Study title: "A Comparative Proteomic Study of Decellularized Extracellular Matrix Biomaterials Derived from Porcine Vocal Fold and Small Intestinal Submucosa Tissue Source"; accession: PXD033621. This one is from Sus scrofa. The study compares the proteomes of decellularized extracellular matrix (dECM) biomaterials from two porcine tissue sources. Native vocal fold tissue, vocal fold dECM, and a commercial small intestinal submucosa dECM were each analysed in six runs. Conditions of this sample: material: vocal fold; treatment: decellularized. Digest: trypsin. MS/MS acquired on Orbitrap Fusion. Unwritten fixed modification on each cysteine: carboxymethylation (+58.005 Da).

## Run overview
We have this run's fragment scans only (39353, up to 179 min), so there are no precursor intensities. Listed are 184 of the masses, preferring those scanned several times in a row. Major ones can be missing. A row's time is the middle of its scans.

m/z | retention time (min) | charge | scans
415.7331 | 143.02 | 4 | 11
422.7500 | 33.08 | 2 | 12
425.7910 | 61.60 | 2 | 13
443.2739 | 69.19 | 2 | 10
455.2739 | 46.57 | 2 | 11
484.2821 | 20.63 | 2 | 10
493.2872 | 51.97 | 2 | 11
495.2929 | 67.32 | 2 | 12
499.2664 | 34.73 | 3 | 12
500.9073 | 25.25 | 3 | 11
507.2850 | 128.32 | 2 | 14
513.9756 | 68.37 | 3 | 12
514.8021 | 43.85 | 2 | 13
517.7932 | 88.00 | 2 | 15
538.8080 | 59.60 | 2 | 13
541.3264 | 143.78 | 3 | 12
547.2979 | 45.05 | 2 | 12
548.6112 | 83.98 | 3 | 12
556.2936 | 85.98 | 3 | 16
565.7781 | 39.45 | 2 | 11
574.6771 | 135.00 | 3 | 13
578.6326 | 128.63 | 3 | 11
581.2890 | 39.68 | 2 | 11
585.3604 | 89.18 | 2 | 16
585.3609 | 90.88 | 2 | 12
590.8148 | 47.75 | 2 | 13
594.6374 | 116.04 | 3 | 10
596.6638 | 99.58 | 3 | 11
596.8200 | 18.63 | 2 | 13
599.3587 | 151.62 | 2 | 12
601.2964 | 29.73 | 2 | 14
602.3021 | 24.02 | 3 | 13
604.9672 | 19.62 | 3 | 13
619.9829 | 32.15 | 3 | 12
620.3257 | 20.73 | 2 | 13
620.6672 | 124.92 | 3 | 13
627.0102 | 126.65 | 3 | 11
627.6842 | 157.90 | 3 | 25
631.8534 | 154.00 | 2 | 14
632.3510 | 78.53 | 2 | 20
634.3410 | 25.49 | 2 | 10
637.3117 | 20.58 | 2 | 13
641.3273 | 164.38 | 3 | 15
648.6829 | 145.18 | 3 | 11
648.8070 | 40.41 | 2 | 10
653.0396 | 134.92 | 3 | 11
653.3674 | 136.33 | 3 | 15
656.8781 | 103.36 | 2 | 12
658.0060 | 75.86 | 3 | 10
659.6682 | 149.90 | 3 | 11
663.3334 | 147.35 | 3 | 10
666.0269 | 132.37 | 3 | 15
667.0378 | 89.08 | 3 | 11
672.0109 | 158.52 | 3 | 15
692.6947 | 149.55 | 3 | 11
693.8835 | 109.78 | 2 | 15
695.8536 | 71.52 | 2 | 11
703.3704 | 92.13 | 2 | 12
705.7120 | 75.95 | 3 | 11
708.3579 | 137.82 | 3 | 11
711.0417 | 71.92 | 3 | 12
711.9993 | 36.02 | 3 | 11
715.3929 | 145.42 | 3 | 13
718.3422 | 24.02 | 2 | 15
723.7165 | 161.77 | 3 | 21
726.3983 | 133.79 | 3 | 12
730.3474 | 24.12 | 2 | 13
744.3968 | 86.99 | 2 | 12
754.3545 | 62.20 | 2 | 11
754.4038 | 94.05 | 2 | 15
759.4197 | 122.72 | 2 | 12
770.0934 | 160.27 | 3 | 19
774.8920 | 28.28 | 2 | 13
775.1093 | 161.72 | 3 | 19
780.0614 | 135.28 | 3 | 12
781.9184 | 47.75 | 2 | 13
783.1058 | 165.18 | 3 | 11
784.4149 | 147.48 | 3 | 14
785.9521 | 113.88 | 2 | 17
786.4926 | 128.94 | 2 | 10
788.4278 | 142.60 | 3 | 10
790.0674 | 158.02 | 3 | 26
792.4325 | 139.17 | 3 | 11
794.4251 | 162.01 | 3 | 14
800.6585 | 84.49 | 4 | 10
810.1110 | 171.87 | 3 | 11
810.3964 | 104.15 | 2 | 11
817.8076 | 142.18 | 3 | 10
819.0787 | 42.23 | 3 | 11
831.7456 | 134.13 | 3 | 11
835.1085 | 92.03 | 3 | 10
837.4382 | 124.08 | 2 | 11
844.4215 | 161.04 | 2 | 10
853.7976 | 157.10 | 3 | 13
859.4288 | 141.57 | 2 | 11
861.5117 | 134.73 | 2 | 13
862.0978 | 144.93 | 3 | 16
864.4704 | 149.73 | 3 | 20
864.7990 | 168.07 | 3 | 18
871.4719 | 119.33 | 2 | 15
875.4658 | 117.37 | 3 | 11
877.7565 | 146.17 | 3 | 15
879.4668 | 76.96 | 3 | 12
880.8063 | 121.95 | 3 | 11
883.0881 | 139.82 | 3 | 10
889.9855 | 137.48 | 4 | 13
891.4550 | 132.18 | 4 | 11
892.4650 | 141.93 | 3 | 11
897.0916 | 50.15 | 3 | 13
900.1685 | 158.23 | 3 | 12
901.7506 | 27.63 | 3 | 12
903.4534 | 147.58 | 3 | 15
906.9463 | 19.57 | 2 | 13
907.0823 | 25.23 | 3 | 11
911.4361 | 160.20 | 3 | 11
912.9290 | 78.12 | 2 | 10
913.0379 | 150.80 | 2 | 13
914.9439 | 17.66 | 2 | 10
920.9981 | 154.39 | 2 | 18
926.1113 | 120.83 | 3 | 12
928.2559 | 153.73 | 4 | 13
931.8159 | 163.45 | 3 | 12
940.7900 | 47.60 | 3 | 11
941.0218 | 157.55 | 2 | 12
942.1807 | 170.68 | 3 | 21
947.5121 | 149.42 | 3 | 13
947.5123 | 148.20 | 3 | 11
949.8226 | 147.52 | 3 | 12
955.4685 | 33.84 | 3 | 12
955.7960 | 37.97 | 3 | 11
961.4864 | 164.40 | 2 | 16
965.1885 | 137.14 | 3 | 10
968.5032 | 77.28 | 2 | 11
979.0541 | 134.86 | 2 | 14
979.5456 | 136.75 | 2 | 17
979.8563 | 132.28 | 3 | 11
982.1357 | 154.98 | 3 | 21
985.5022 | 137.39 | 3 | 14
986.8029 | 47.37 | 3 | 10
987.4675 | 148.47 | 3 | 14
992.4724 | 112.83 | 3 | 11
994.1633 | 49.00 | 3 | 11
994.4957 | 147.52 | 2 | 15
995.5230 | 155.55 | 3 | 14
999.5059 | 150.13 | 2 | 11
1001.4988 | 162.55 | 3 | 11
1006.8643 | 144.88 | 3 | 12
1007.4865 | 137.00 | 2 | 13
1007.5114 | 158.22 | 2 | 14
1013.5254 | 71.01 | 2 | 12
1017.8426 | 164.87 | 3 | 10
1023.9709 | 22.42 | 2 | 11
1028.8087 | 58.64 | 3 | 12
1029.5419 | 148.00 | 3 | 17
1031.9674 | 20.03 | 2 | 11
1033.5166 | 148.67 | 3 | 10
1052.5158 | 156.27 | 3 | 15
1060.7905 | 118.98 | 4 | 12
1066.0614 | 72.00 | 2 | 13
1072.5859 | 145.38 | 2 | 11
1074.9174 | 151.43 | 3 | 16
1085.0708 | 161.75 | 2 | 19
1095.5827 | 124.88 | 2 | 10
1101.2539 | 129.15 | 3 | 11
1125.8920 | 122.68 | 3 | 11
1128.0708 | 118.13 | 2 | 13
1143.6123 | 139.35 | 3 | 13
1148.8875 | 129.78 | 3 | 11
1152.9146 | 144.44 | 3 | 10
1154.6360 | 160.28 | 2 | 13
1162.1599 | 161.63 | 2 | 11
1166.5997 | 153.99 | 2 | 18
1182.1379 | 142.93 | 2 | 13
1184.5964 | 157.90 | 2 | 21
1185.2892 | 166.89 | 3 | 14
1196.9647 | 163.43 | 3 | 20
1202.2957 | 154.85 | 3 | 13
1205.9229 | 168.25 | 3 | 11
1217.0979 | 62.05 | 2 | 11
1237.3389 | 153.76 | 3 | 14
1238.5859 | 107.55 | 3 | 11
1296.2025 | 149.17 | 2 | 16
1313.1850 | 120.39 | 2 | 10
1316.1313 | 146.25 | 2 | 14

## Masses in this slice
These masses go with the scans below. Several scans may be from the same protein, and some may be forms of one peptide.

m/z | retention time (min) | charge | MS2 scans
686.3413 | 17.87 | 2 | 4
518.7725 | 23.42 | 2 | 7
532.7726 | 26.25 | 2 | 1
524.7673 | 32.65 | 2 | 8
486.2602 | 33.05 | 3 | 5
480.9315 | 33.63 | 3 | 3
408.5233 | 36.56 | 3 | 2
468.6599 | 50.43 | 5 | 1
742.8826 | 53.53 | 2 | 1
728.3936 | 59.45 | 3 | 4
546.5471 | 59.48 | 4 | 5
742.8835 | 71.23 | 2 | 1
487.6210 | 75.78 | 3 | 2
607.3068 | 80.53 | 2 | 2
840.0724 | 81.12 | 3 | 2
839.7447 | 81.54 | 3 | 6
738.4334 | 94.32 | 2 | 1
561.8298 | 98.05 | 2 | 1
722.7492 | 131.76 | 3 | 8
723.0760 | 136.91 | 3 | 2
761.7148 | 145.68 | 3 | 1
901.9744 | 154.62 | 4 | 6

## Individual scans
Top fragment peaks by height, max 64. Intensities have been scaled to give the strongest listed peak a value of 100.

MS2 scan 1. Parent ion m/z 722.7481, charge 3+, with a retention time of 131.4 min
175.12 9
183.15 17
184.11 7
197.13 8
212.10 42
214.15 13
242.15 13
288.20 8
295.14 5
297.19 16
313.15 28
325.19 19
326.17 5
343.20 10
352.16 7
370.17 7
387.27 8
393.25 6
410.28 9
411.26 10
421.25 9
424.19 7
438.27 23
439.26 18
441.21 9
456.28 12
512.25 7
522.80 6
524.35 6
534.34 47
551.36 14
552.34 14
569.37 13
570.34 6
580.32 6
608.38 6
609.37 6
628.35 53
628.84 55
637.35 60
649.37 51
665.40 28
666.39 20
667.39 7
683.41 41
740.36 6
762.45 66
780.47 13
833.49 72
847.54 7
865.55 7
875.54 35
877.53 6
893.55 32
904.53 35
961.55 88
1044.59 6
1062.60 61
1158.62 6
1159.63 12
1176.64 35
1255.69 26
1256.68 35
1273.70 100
Identified fragments:
mz,ion
175.12,y1
288.20,y2
387.27,y3
534.34,y4
649.37,y5
325.19,y5++
762.45,y6
833.49,y7
904.53,y8
961.55,y9
1062.60,y10
1176.64,y11
1273.70,y12
637.35,y12++
242.15,b2
343.20,b3
456.28,b4
569.37,b5
683.41,b7
780.47,b8
893.55,b9
1044.59,y10-H2O
522.80,y10-H2O++
1158.62,y11-H2O
1255.69,y12-H2O
1256.68,y12-NH3
628.35,y12-H2O++
628.84,y12-NH3++
326.17,b3-NH3
438.27,b4-H2O
439.26,b4-NH3
551.36,b5-H2O
552.34,b5-NH3
608.38,b6-H2O
609.37,b6-NH3
665.40,b7-H2O
875.54,b9-H2O
214.15,a2
865.55,a9
184.11,PN-CO internal
212.10,PN internal
295.14,PNT-H2O internal
313.15,PNT internal
370.17,PNTG internal
441.21,PNTGA internal
512.25,PNTGAA internal
Top candidate: QLTLLGGPIPNTGAALDFVLR
Confidence in the match: almost certain

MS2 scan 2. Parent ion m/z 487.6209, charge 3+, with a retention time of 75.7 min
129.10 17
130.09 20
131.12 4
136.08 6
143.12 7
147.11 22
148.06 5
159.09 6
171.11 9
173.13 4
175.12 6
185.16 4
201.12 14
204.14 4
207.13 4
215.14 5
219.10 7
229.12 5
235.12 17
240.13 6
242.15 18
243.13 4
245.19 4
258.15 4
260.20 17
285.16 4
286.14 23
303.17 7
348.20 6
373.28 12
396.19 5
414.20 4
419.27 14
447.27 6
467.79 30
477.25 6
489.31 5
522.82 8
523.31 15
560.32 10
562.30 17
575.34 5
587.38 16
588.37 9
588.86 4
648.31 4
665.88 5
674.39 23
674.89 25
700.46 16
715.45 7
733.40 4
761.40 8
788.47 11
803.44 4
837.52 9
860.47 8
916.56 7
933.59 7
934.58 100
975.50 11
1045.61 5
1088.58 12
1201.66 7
Identified fragments:
mz,ion
147.11,y1
260.20,y2
373.28,y3
587.38,y5
700.46,y6
837.52,y7
419.27,y7++
934.58,y8
467.79,y8++
588.37,y10++
674.39,y12++
171.11,b2
286.14,b3
761.40,b7
1088.58,b10
1201.66,b11
129.10,y1-H2O
130.09,y1-NH3
1045.61,y9-NH3
523.31,y9-NH3++
665.88,y12-NH3++
143.12,a2
258.15,a3
733.40,a7
201.12,DL-CO internal
207.13,PH-CO internal
229.12,DL internal
235.12,PH internal
242.15,LQ internal
348.20,PHI internal
414.20,GDLQ internal
447.27,PHIV internal
562.30,PHIVN(deam) internal
674.89,y12++ 13C
Top candidate: IGDLQPHIVN(deam)LLK
Confidence in the match: almost certain

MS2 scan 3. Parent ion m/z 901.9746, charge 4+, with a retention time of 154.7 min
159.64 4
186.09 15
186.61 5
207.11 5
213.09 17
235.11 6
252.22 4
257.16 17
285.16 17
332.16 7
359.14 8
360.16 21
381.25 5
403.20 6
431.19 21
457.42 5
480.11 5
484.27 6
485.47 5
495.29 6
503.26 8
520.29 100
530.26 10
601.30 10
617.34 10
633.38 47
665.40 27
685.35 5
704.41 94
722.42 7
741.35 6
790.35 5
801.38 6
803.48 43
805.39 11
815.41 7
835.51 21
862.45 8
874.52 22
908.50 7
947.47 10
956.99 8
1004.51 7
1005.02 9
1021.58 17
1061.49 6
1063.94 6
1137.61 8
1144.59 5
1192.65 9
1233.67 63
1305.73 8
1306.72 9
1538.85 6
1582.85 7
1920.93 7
Identified fragments:
mz,ion
520.29,y4
633.38,y5
704.41,y6
803.48,y7
874.52,y8
1021.58,y9
1233.67,y11
617.34,y11++
186.09,b3
285.16,b4
495.29,b6
665.40,b8
722.42,b9
835.51,b10
1305.73,b15
503.26,y4-NH3
257.16,a4
207.11,SF-CO internal
213.09,PD internal
235.11,SF internal
360.16,PDF internal
381.25,AVPI internal
431.19,PDFA internal
530.26,PDFAV internal
601.30,PDFAVA internal
1306.72,b15 13C
Top candidate: GGAVPIGIGIGNADITEM(ox)QTISFIPDFAVAIPTFR
Confidence in the match: highly likely

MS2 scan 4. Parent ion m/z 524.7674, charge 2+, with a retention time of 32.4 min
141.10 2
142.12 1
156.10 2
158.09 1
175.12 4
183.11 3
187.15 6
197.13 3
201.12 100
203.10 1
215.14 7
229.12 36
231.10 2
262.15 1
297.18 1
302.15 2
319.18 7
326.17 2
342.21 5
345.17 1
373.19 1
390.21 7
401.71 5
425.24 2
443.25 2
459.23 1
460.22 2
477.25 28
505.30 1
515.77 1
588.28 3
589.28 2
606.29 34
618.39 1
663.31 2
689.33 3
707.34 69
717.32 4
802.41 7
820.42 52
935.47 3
Identified fragments:
mz,ion
175.12,y1
262.15,y2
319.18,y3
390.21,y4
477.25,y5
606.29,y6
707.34,y7
820.42,y8
229.12,b2
342.21,b3
443.25,b4
158.09,y1-NH3
302.15,y3-NH3
373.19,y4-NH3
459.23,y5-H2O
460.22,y5-NH3
588.28,y6-H2O
689.33,y7-H2O
345.17,y7-H2O++
802.41,y8-H2O
401.71,y8-H2O++
425.24,b4-H2O
201.12,a2
515.77,prec-H2O++
187.15,LT-CO internal
197.13,LT-H2O internal
203.10,TE-CO internal
215.14,LT internal
231.10,TE internal
Top candidate: DILTESAGSR
Confidence in the match: almost certain

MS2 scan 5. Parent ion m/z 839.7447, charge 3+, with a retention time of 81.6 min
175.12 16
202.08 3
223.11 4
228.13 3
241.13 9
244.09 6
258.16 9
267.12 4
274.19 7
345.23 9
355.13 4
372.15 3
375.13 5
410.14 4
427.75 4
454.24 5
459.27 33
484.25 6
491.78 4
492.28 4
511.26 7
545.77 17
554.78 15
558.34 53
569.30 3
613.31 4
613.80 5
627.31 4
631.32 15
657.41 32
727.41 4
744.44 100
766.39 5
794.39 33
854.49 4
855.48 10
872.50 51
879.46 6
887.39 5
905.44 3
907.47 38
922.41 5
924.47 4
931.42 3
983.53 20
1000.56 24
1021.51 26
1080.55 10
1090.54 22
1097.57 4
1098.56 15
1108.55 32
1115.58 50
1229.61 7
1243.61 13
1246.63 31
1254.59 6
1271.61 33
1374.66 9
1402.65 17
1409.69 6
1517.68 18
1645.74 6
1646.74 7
Identified fragments:
mz,ion
175.12,y1
274.19,y2
345.23,y3
459.27,y4
558.34,y5
657.41,y6
744.44,y7
872.50,y8
1000.56,y9
1115.58,y10
1246.63,y11
1409.69,y12
258.16,b2
484.25,b4
631.32,b5
794.39,b6
907.47,b7
454.24,b7++
1021.51,b8
511.26,b8++
1108.55,b9
554.78,b9++
1271.61,b10
1402.65,b11
1517.68,b12
1645.74,b13
887.39,b14++
727.41,y7-NH3
854.49,y8-H2O
855.48,y8-NH3
427.75,y8-H2O++
983.53,y9-NH3
491.78,y9-H2O++
1097.57,y10-H2O
1098.56,y10-NH3
1229.61,y11-NH3
241.13,b2-NH3
613.31,b5-H2O
1090.54,b9-H2O
545.77,b9-H2O++
1254.59,b10-NH3
627.31,b10-H2O++
922.41,b15-NH3++
766.39,a6
1080.55,a9
1243.61,a10
1374.66,a11
202.08,NS internal
228.13,LN internal
244.09,DQ internal
372.15,DQQ internal
375.13,MDQ internal
410.14,YMD internal
492.28,y9-H2O++ 13C
1646.74,b13 13C
Top candidate: TRPEFYLNSYMDQQSVVNAVR
Confidence in the match: almost certain

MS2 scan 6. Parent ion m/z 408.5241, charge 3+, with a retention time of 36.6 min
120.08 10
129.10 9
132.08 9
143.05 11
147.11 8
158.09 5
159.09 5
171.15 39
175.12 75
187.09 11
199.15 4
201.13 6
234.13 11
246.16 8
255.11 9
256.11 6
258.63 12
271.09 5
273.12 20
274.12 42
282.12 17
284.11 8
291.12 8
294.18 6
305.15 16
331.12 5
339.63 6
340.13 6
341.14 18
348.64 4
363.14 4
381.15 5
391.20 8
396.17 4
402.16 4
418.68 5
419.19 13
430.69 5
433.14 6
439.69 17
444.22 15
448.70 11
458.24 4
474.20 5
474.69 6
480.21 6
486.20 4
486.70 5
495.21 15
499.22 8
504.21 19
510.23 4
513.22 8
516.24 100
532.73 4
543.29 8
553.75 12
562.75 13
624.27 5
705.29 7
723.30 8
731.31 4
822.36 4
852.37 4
Identified fragments:
mz,ion
175.12,y1
444.22,y4
543.29,y5
348.64,y6++
448.70,y8++
513.22,y9++
562.75,y10++
199.15,b2
158.09,y1-NH3
273.12,y2-NH3
339.63,y6-H2O++
340.13,y6-NH3++
396.17,y7-H2O++
439.69,y8-H2O++
504.21,y9-H2O++
553.75,y10-H2O++
171.15,a2
Top candidate: VVESLDVGPDR, carrying a calcium ion in place of two protons (+37.947 Da) at an undetermined site
Confidence in the match: highly likely

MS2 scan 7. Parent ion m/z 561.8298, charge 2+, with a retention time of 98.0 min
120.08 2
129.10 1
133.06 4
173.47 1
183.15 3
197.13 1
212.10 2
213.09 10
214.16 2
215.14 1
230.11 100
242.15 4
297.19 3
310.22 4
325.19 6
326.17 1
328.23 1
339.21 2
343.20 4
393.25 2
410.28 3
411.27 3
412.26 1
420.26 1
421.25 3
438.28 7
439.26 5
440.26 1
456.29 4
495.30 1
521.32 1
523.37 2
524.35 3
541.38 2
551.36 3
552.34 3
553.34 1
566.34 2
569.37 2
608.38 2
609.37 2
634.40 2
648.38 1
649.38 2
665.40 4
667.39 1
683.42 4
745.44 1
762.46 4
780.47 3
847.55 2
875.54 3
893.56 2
Relative to scan 1, this peptide measures about 1043.58 Da lighter. The peaks in common include scan 1's b2, b3, b4, b5, b7, b8 and b9. Moved by the same mass: scan 1's y11 to 133.06 (y1 here), y12 to 230.11 (y2 here).
Identified fragments:
mz,ion
133.06,y1
230.11,y2
440.26,y4
667.39,y7
242.15,b2
343.20,b3
456.29,b4
569.37,b5
683.42,b7
780.47,b8
893.56,b9
212.10,y2-H2O
213.09,y2-NH3
325.19,b3-H2O
326.17,b3-NH3
438.28,b4-H2O
439.26,b4-NH3
551.36,b5-H2O
552.34,b5-NH3
608.38,b6-H2O
609.37,b6-NH3
665.40,b7-H2O
762.46,b8-H2O
875.54,b9-H2O
214.16,a2
541.38,a5
197.13,LT-H2O internal
215.14,LT internal
310.22,LTL-H2O internal
328.23,LTL internal
Top candidate: QLTLLGGPIPN
Confidence in the match: almost certain

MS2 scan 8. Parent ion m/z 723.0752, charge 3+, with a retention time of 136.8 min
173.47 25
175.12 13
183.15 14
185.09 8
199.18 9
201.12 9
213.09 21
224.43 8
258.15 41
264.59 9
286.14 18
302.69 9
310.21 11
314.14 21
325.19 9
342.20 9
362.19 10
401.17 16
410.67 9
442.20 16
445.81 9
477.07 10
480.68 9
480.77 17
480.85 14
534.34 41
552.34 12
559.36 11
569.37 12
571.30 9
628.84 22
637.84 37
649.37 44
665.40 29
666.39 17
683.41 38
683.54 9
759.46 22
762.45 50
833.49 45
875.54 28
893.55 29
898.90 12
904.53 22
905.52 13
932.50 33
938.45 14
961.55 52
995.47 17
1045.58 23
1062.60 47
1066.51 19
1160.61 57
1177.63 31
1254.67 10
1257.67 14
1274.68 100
Identified fragments:
mz,ion
175.12,y1
534.34,y4
649.37,y5
325.19,y5++
762.45,y6
833.49,y7
904.53,y8
961.55,y9
1062.60,y10
1177.63,y11
1274.68,y12
637.84,y12++
569.37,b5
683.41,b7
893.55,b9
1045.58,y10-NH3
1160.61,y11-NH3
628.84,y12-H2O++
552.34,b5-NH3
665.40,b7-H2O
666.39,b7-NH3
875.54,b9-H2O
185.09,PN(deam)-CO internal
213.09,PN(deam) internal
314.14,PN(deam)T internal
Top candidate: QLTLLGGPIPN(deam)TGAALDFVLR
Confidence in the match: about even

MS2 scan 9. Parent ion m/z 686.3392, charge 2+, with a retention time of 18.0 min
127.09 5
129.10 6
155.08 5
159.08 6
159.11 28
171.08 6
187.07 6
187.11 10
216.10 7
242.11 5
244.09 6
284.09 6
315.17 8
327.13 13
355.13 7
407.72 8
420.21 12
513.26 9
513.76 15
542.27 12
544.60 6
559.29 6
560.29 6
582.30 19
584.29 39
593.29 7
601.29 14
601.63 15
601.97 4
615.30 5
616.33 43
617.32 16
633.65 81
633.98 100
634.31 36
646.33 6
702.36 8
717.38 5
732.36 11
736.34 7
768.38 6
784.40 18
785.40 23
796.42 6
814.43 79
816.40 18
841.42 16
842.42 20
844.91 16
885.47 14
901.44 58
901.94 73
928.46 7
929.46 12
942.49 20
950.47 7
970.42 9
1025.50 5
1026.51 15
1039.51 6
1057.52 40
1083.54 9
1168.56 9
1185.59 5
Identified fragments:
mz,ion
420.21,y4
616.33,y6
717.38,y7
814.43,y8
407.72,y8++
885.47,y9
942.49,y10
1057.52,y11
1185.59,y12
593.29,y12++
187.11,b2
315.17,b3
1039.51,b11
129.10,y1-H2O
796.42,y8-H2O
1168.56,y12-NH3
584.29,y12-H2O++
634.31,y13-NH3++
159.11,a2
244.09,N(deam)GA internal
Top candidate: SVQN(deam)GAPTPVSGEK
Confidence in the match: almost certain

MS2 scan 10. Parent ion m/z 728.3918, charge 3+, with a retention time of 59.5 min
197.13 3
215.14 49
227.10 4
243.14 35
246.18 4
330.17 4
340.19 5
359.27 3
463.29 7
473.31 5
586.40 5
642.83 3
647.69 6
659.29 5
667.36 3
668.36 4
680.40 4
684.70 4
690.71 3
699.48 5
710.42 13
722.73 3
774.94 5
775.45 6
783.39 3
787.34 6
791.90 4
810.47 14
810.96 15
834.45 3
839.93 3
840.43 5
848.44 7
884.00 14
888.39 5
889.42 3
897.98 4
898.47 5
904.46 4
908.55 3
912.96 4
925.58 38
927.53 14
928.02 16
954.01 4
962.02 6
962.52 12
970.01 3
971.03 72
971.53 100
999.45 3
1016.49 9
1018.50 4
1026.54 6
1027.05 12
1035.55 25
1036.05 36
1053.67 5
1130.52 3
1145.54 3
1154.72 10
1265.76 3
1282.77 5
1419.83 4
Identified fragments:
mz,ion
246.18,y2
359.27,y3
473.31,y4
586.40,y5
699.48,y6
925.58,y8
463.29,y8++
1053.67,y9
1154.72,y10
1282.77,y11
1419.83,y12
710.42,y12++
774.94,y13++
810.47,y14++
884.00,y15++
971.03,y17++
647.69,y17+++
1035.55,y18++
690.71,y18+++
243.14,b2
330.17,b3
1130.52,b10
912.96,b16++
908.55,y8-NH3
1265.76,y11-NH3
962.02,y17-H2O++
962.52,y17-NH3++
1026.54,y18-H2O++
1027.05,y18-NH3++
904.46,b16-NH3++
215.14,a2
722.73,prec-NH3+++
227.10,PE internal
340.19,PEI internal
680.40,PEILNL internal
775.45,y13++ 13C
810.96,y14++ 13C
971.53,y17++ 13C
1036.05,y18++ 13C
Top candidate: IESSFAEHQTKPEILNLVK
Confidence in the match: almost certain

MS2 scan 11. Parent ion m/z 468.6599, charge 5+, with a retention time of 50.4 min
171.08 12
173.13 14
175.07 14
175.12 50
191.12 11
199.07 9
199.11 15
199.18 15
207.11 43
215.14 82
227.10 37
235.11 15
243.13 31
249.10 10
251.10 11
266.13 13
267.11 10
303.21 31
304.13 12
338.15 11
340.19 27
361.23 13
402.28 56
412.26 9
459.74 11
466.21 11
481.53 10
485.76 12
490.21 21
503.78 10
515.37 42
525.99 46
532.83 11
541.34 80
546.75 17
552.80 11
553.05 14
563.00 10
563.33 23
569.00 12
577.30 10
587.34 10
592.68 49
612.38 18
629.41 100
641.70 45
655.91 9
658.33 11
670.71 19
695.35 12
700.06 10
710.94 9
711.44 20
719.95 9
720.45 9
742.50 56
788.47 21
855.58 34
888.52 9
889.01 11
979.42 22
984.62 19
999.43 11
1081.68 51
Against scan 10, the neutral mass is about 156.11 Da heavier. The peaks in common include that scan's b2. Moved by the same mass: that scan's y2 to 402.28 (y3 here), y3 to 515.37 (y4 here), y4 to 629.41 (y5 here), y5 to 742.50 (y6 here), y6 to 855.58 (y7 here).
Identified fragments:
mz,ion
175.12,y1
303.21,y2
402.28,y3
515.37,y4
629.41,y5
742.50,y6
855.58,y7
984.62,y8
1081.68,y9
541.34,y9++
361.23,y9+++
655.91,y11++
719.95,y12++
788.47,y13++
525.99,y13+++
569.00,y14+++
888.52,y15++
592.68,y15+++
641.70,y16+++
670.71,y17+++
243.13,b2
612.38,y5-NH3
532.83,y9-NH3++
710.94,y12-H2O++
711.44,y12-NH3++
215.14,a2
175.07,SS internal
199.11,PE-CO internal
207.11,SF-CO internal
227.10,PE internal
235.11,SF internal
249.10,EH-H2O internal
266.13,HQ internal
267.11,EH internal
338.15,AEH internal
340.19,PEI internal
466.21,AEHQ internal
720.45,y12++ 13C
889.01,y15++ 13C
Top candidate: IESSFAEHQTKPEILNLVKR
Confidence in the match: almost certain

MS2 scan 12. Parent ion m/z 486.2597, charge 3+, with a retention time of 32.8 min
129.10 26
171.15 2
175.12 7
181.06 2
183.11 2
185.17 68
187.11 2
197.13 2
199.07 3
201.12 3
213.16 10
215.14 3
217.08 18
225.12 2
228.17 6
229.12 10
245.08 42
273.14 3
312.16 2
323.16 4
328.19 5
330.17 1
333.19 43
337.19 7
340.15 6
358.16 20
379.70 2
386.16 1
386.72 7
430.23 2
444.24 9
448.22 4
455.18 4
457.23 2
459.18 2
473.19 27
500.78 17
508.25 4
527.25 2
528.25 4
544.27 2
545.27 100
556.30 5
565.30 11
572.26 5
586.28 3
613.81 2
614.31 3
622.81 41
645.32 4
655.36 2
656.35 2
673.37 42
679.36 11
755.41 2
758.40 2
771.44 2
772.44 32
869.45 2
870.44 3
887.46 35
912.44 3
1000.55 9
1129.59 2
Identified fragments:
mz,ion
175.12,y1
333.19,y3
448.22,y4
545.27,y5
273.14,y5++
673.37,y6
337.19,y6++
772.44,y7
386.72,y7++
887.46,y8
444.24,y8++
1000.55,y9
500.78,y9++
1129.59,y10
565.30,y10++
622.81,y11++
679.36,y12++
213.16,b2
328.19,b3
457.23,b4
528.25,y5-NH3
655.36,y6-H2O
656.35,y6-NH3
755.41,y7-NH3
869.45,y8-H2O
870.44,y8-NH3
556.30,y10-H2O++
613.81,y11-H2O++
185.17,a2
201.12,ID-CO internal
217.08,DE-CO internal
228.17,VK internal
229.12,ID internal
245.08,DE internal
340.15,IDE-H2O internal
358.16,IDE internal
473.19,DELD internal
Top candidate: VIDELDVKPDGTR
Confidence in the match: almost certain

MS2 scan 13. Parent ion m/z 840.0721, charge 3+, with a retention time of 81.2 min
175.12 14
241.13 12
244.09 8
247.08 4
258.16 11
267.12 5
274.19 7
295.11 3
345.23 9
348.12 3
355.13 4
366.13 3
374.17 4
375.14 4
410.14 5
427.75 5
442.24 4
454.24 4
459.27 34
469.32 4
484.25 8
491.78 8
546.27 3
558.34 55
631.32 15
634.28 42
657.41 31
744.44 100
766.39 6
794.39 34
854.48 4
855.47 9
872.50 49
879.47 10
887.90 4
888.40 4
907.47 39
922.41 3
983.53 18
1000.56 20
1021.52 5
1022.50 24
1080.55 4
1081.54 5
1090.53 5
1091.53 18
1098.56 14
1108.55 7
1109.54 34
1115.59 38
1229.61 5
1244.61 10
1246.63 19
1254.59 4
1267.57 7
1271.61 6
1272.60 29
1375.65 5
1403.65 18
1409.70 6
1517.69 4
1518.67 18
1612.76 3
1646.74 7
Compared with scan 5, the neutral mass is about 0.98 Da heavier. Shared peaks include that scan's y5, y6, y7, y8, y9, y10, y11 and y12. Moved by the same mass: scan 5's b8 to 1022.50, b9 to 1109.54, b10 to 1272.60, b11 to 1403.65, b12 to 1518.67.
Identified fragments:
mz,ion
175.12,y1
274.19,y2
345.23,y3
459.27,y4
558.34,y5
657.41,y6
744.44,y7
872.50,y8
1000.56,y9
1115.59,y10
1246.63,y11
1409.70,y12
258.16,b2
484.25,b4
631.32,b5
794.39,b6
907.47,b7
454.24,b7++
1022.50,b8
1109.54,b9
1272.60,b10
1403.65,b11
1518.67,b12
1646.74,b13
887.90,b14++
442.24,y4-NH3
854.48,y8-H2O
855.47,y8-NH3
427.75,y8-H2O++
983.53,y9-NH3
491.78,y9-H2O++
1098.56,y10-NH3
1229.61,y11-NH3
241.13,b2-NH3
1091.53,b9-H2O
546.27,b9-H2O++
1254.59,b10-H2O
922.41,b15-H2O++
766.39,a6
1081.54,a9
1244.61,a10
1375.65,a11
244.09,DQ internal
247.08,MD internal
267.12,YM-CO internal
295.11,YM internal
348.12,N(deam)SY-H2O internal
366.13,N(deam)SY internal
374.17,PEF internal
375.14,MDQ internal
410.14,YMD internal
888.40,b14++ 13C
Top candidate: TRPEFYLN(deam)SYMDQQSVVNAVR
Confidence in the match: highly likely

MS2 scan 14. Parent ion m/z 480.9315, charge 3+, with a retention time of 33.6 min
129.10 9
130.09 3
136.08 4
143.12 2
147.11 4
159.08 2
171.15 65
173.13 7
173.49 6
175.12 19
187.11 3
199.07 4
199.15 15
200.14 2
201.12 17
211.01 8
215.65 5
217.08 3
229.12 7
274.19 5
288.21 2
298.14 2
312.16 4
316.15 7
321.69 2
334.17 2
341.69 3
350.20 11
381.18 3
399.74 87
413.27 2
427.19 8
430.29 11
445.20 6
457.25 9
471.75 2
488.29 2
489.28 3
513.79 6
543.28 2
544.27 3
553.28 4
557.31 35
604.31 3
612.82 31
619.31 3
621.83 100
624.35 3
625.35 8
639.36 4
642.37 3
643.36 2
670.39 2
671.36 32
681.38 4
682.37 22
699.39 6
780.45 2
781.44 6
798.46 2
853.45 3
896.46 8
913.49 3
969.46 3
Compared with scan 6, this peptide measures about 217.22 Da heavier. Recurring here: scan 6's b2 and y1. Moved by the same mass, divided by the ion's charge: scan 6's y6++ to 457.25 (y8++ here), y8++ to 557.31 (y10++ here), y9++ to 621.83 (y11++ here), y10++ to 671.36 (y12++ here).
Identified fragments:
mz,ion
175.12,y1
274.19,y2
430.29,y3
215.65,y3++
642.37,y5
321.69,y5++
699.39,y6
350.20,y6++
798.46,y7
399.74,y7++
913.49,y8
457.25,y8++
513.79,y9++
557.31,y10++
621.83,y11++
671.36,y12++
199.15,b2
413.27,y3-NH3
625.35,y5-NH3
681.38,y6-H2O
682.37,y6-NH3
341.69,y6-NH3++
780.45,y7-H2O
781.44,y7-NH3
612.82,y11-H2O++
171.15,a2
173.13,SL-CO internal
199.07,ES-H2O internal
201.12,SL internal
217.08,ES internal
229.12,VE internal
298.14,VES-H2O internal
316.15,VES internal
445.20,ESLD internal
Top candidate: VVESLDVGPDRVR
Confidence in the match: almost certain

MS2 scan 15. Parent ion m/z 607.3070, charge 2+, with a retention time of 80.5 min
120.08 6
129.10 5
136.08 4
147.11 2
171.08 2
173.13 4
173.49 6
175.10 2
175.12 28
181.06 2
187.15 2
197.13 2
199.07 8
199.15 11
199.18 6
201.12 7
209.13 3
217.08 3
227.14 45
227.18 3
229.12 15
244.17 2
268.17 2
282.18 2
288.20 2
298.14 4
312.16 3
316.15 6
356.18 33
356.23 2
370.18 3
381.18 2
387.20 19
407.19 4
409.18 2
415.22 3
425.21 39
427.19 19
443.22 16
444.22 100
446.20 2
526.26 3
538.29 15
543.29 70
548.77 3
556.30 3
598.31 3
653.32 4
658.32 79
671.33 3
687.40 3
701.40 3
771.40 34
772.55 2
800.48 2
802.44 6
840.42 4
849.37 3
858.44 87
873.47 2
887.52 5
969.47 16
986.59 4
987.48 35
Against scan 6, the neutral mass is about 9.95 Da lighter. Shared peaks include that scan's y1, y4 and y5.
Identified fragments:
mz,ion
175.12,y1
387.20,y3
444.22,y4
543.29,y5
658.32,y6
771.40,y7
858.44,y8
987.48,y9
227.14,b2
356.18,b3
443.22,b4
556.30,b5
671.33,b6
370.18,y3-NH3
840.42,y8-H2O
969.47,y9-H2O
209.13,b2-H2O
425.21,b4-H2O
538.29,b5-H2O
653.32,b6-H2O
199.15,a2
415.22,a4
598.31,prec-H2O++
173.13,SL-CO internal
199.07,ES-H2O internal
201.12,SL internal
217.08,ES internal
229.12,VE internal
298.14,VES-H2O internal
316.15,VES internal
Top candidate: (fo)-VVESLDVGPDR
Confidence in the match: highly likely

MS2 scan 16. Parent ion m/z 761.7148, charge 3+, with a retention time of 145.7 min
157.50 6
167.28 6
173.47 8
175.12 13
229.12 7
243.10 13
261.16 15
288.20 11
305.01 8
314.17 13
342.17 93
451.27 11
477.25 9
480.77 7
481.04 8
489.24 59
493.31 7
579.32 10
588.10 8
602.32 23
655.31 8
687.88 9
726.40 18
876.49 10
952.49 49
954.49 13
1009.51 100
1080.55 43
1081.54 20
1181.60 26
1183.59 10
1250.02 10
Identified fragments:
mz,ion
175.12,y1
288.20,y2
451.27,y3
579.32,y4
726.40,y5
952.49,y7
1009.51,y8
1080.55,y9
1181.60,y10
243.10,b2
342.17,b3
489.24,b4
602.32,b5
314.17,a3
229.12,ID internal
261.16,FL internal
Top candidate: (fo)-DVVFLIDGSQTAGPEFQYIR
Confidence in the match: highly likely

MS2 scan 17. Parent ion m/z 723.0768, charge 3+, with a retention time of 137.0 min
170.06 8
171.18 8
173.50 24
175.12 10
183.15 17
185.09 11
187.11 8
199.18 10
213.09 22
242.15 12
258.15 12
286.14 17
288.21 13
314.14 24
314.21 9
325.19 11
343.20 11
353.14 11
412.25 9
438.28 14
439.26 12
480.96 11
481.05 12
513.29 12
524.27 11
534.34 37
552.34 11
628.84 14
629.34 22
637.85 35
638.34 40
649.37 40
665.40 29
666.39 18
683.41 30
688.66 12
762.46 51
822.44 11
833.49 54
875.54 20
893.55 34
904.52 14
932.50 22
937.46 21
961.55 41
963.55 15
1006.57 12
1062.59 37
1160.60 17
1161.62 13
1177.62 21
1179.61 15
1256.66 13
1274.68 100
Against scan 1, this peptide measures about 0.99 Da heavier. Shared peaks include that scan's y4, y5, y5++, y6, y7, y8, y9 and y10. Moved by the same mass, divided by the ion's charge: scan 1's y11 to 1177.62, y12 to 1274.68, y12++ to 637.85.
Identified fragments:
mz,ion
175.12,y1
288.21,y2
534.34,y4
649.37,y5
325.19,y5++
762.46,y6
833.49,y7
904.52,y8
961.55,y9
1062.59,y10
1177.62,y11
1274.68,y12
637.85,y12++
963.55,y19++
242.15,b2
343.20,b3
683.41,b7
893.55,b9
1160.60,y11-NH3
1256.66,y12-H2O
628.84,y12-H2O++
438.28,b4-H2O
439.26,b4-NH3
552.34,b5-NH3
665.40,b7-H2O
666.39,b7-NH3
875.54,b9-H2O
185.09,PN(deam)-CO internal
213.09,PN(deam) internal
314.14,PN(deam)T internal
524.27,PIPN(deam)T internal
629.34,y12-H2O++ 13C
Top candidate: QLTLLGGPIPN(deam)TGAALDFVLR
Confidence in the match: almost certain

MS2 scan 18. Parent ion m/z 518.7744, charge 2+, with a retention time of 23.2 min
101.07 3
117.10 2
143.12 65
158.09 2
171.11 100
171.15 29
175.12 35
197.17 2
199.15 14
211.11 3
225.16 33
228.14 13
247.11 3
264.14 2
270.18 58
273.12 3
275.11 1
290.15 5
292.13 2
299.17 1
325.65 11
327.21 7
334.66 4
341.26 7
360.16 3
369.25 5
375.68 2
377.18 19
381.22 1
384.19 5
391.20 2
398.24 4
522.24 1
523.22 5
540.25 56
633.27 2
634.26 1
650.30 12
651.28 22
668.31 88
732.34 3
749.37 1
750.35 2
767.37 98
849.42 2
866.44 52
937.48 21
Identified fragments:
mz,ion
175.12,y1
290.15,y2
377.18,y3
540.25,y4
668.31,y5
334.66,y5++
767.37,y6
384.19,y6++
866.44,y7
937.48,y8
171.11,b2
270.18,b3
369.25,b4
158.09,y1-NH3
273.12,y2-NH3
360.16,y3-NH3
522.24,y4-H2O
523.22,y4-NH3
650.30,y5-H2O
651.28,y5-NH3
325.65,y5-H2O++
749.37,y6-H2O
750.35,y6-NH3
375.68,y6-NH3++
849.42,y7-NH3
143.12,a2
341.26,a4
199.15,VV internal
228.14,VQ internal
264.14,QY-CO internal
292.13,QY internal
327.21,VVQ internal
391.20,VQY internal
398.24,AVVQ internal
101.07,immonium Q
Top candidate: VAVVQYSDR
Confidence in the match: almost certain

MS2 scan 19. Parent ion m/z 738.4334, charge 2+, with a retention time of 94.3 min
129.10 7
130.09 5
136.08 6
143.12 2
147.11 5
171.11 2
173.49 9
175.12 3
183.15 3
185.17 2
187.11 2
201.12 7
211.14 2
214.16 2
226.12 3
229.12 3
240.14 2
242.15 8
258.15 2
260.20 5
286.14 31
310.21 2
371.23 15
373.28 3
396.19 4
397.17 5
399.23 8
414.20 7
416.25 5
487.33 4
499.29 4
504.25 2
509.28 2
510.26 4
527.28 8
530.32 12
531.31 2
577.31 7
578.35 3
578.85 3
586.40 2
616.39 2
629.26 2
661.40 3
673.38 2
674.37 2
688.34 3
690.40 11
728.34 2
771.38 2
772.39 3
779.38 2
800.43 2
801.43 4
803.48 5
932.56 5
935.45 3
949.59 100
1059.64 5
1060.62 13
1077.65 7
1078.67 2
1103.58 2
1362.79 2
Relative to scan 2, the neutral mass is about 15.01 Da heavier. The peaks in common include that scan's b2, b3, y1, y2 and y3. Moved by the same mass: scan 2's b10 to 1103.58, y8 to 949.59.
Identified fragments:
mz,ion
147.11,y1
260.20,y2
373.28,y3
487.33,y4
586.40,y5
949.59,y8
1077.65,y9
1362.79,y12
171.11,b2
286.14,b3
399.23,b4
527.28,b5
1103.58,b10
129.10,y1-H2O
130.09,y1-NH3
932.56,y8-NH3
1060.62,y9-NH3
673.38,y12-NH3++
509.28,b5-H2O
510.26,b5-NH3
143.12,a2
258.15,a3
371.23,a4
499.29,a5
201.12,DL-CO internal
214.16,LQ-CO internal
229.12,DL internal
242.15,LQ internal
414.20,GDLQ internal
577.31,P(ox)HIVN internal
690.40,P(ox)HIVNL internal
Top candidate: IGDLQP(ox)HIVNLLK
Confidence in the match: about even
Alternative assignments: IGDLQPH(ox)IVNLLK [less likely]
Positional isomers that this scan does not fully resolve.

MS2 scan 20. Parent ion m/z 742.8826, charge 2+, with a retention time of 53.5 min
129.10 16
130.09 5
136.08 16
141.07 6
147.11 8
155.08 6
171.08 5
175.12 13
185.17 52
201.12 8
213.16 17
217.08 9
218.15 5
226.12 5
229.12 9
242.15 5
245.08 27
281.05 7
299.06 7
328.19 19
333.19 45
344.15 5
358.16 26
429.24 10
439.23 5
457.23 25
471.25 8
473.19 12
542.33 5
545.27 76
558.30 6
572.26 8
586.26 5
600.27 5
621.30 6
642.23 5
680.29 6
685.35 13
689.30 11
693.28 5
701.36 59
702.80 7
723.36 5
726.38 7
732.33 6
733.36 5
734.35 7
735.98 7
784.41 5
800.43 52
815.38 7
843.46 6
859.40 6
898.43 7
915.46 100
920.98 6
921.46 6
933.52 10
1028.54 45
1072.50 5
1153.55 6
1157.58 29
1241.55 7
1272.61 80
Compared with scan 12, the neutral mass is about 27.99 Da heavier. Shared peaks include scan 12's b2, b3, b4, y1, y3 and y5. Shifted by that mass: scan 12's y6 to 701.36, y7 to 800.43, y8 to 915.46, y9 to 1028.54, y10 to 1157.58.
Identified fragments:
mz,ion
175.12,y1
333.19,y3
545.27,y5
701.36,y6
800.43,y7
915.46,y8
1028.54,y9
1157.58,y10
1272.61,y11
213.16,b2
328.19,b3
457.23,b4
685.35,b6
784.41,b7
898.43,y8-NH3
185.17,a2
429.24,a4
201.12,ID-CO internal
217.08,DE-CO internal
229.12,ID internal
245.08,DE internal
358.16,IDE internal
471.25,IDEL internal
473.19,DELD internal
Top candidate: VIDELDVK(fo)PDGTR
Confidence in the match: highly likely

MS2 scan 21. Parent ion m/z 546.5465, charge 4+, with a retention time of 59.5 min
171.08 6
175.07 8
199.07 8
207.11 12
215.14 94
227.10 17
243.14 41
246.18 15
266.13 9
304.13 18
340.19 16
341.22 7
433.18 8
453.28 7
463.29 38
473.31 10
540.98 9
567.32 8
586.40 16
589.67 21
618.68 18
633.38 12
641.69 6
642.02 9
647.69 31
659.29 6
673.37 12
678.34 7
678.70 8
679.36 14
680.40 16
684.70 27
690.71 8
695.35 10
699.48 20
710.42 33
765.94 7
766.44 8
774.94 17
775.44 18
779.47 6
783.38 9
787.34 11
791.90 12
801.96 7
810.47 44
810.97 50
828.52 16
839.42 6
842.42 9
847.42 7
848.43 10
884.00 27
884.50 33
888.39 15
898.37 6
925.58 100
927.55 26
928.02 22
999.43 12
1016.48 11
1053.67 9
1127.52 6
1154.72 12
The same neutral mass as scan 10, at another charge and at about the same time. Recurring here: scan 10's y9, y10, y12++, y13++, y14++, y15++, y17+++ and y18+++.
Identified fragments:
mz,ion
246.18,y2
473.31,y4
586.40,y5
699.48,y6
828.52,y7
925.58,y8
463.29,y8++
1053.67,y9
1154.72,y10
710.42,y12++
774.94,y13++
810.47,y14++
884.00,y15++
589.67,y15+++
618.68,y16+++
647.69,y17+++
690.71,y18+++
243.14,b2
678.34,b12++
633.38,y11-NH3++
765.94,y13-H2O++
766.44,y13-NH3++
801.96,y14-NH3++
215.14,a2
175.07,SS internal
227.10,PE internal
266.13,HQ internal
340.19,PEI internal
341.22,ILN internal
453.28,PEIL internal
567.32,PEILN internal
680.40,PEILNL internal
775.44,y13++ 13C
810.97,y14++ 13C
884.50,y15++ 13C
Top candidate: IESSFAEHQTKPEILNLVK
Confidence in the match: almost certain

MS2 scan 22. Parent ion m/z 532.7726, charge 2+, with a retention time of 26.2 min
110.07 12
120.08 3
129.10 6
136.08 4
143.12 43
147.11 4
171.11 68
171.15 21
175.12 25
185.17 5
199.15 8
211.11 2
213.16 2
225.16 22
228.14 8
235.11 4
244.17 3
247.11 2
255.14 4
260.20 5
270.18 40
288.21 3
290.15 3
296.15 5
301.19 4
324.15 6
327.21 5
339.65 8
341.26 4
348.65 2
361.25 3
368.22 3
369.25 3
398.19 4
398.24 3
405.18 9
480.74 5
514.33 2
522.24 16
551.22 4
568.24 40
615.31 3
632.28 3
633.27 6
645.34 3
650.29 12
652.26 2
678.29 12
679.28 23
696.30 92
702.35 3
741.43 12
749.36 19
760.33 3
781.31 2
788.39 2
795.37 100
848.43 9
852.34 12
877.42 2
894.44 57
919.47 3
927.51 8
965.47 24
Against scan 18, this peptide measures about 28.00 Da heavier. Recurring here: that scan's b2, b3, b4, y1 and y2. Moved by the same mass, divided by the ion's charge: scan 18's y3 to 405.18, y4 to 568.24, y5 to 696.30, y5++ to 348.65, y6 to 795.37.
Identified fragments:
mz,ion
175.12,y1
290.15,y2
405.18,y3
568.24,y4
696.30,y5
348.65,y5++
795.37,y6
398.19,y6++
894.44,y7
965.47,y8
171.11,b2
270.18,b3
369.25,b4
551.22,y4-NH3
678.29,y5-H2O
679.28,y5-NH3
339.65,y5-H2O++
877.42,y7-NH3
143.12,a2
341.26,a4
171.15,VV-CO internal
199.15,VV internal
228.14,VQ internal
327.21,VVQ internal
398.24,AVVQ internal
136.08,immonium Y
Top candidate: VAVVQYS(fo)DR
Confidence in the match: highly likely

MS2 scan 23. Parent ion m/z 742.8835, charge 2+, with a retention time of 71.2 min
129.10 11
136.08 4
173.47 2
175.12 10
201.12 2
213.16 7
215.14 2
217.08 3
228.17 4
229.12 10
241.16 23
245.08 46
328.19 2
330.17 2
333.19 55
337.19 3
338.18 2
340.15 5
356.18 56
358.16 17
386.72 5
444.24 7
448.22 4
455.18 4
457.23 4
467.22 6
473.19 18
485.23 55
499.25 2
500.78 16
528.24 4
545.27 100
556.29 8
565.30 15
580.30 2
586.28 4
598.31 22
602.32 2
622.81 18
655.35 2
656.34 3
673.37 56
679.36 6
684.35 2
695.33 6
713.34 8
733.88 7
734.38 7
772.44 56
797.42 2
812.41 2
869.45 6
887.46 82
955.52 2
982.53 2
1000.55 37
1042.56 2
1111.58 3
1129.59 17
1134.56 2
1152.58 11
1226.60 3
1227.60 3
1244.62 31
The same precursor as scan 20, but 18 min later. A modification may sit on another residue here, which would move the fragments between the two sites. Recurring here: that scan's y1, y3 and y5.
Identified fragments:
mz,ion
175.12,y1
333.19,y3
448.22,y4
545.27,y5
673.37,y6
337.19,y6++
772.44,y7
386.72,y7++
887.46,y8
444.24,y8++
1000.55,y9
500.78,y9++
1129.59,y10
565.30,y10++
1244.62,y11
622.81,y11++
679.36,y12++
241.16,b2
356.18,b3
485.23,b4
598.31,b5
713.34,b6
812.41,b7
1152.58,b10
528.24,y5-NH3
655.35,y6-H2O
656.34,y6-NH3
869.45,y8-H2O
982.53,y9-H2O
1111.58,y10-H2O
556.29,y10-H2O++
1226.60,y11-H2O
1227.60,y11-NH3
338.18,b3-H2O
467.22,b4-H2O
580.30,b5-H2O
695.33,b6-H2O
213.16,a2
328.19,a3
457.23,a4
733.88,prec-H2O++
734.38,prec-NH3++
201.12,ID-CO internal
217.08,DE-CO internal
228.17,VK internal
229.12,ID internal
245.08,DE internal
340.15,IDE-H2O internal
358.16,IDE internal
473.19,DELD internal
Top candidate: (fo)-VIDELDVKPDGTR
Confidence in the match: more likely than not

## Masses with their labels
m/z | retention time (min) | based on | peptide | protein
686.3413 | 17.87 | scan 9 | SVQN(deam)GAPTPVSGEK | COL6A3
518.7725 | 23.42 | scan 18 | VAVVQYSDR | COL6A3
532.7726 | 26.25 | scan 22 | VAVVQYS(fo)DR | COL6A3
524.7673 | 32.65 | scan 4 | DILTESAGSR | COL6A3
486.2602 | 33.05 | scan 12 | VIDELDVKPDGTR | COL6A3
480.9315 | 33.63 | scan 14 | VVESLDVGPDRVR | COL6A3
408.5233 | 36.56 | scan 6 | VVESLDVGPDR, carrying a calcium ion in place of two protons (+37.947 Da) at an undetermined site | COL6A3
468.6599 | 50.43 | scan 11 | IESSFAEHQTKPEILNLVKR | COL6A3
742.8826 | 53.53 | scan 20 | VIDELDVK(fo)PDGTR | COL6A3
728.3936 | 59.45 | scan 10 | IESSFAEHQTKPEILNLVK | COL6A3
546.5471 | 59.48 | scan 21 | IESSFAEHQTKPEILNLVK | COL6A3
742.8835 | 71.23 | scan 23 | (fo)-VIDELDVKPDGTR (uncertain) | COL6A3, if the peptide is right
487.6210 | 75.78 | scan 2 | IGDLQPHIVN(deam)LLK | COL6A3
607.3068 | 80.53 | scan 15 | (fo)-VVESLDVGPDR | COL6A3
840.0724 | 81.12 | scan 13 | TRPEFYLN(deam)SYMDQQSVVNAVR | COL6A3
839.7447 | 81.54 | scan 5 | TRPEFYLNSYMDQQSVVNAVR | COL6A3
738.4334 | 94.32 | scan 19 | IGDLQP(ox)HIVNLLK (uncertain) | COL6A3, if the peptide is right
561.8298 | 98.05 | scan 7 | QLTLLGGPIPN | COL6A3
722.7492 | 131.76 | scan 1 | QLTLLGGPIPNTGAALDFVLR | COL6A3
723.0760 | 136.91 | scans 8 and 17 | QLTLLGGPIPN(deam)TGAALDFVLR | COL6A3
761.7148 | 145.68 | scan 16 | (fo)-DVVFLIDGSQTAGPEFQYIR | COL6A3
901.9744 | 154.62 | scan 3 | GGAVPIGIGIGNADITEM(ox)QTISFIPDFAVAIPTFR | COL6A3

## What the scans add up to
- Scans 1, 2, 3, 4, 5, 6, 7, 9, 10, 11, 12, 13, 14, 15, 16, 17, 18, 20, 21 and 22: 14 peptides of Collagen alpha-3(VI) chain (COL6A3, A0A8D1N6W3). These scans cover residues 655-667, 679-698, 795-821, 847-920, 951-985 and 1026-1045 of its 2917 residues. Scans 8, 19 and 23 may belong here too.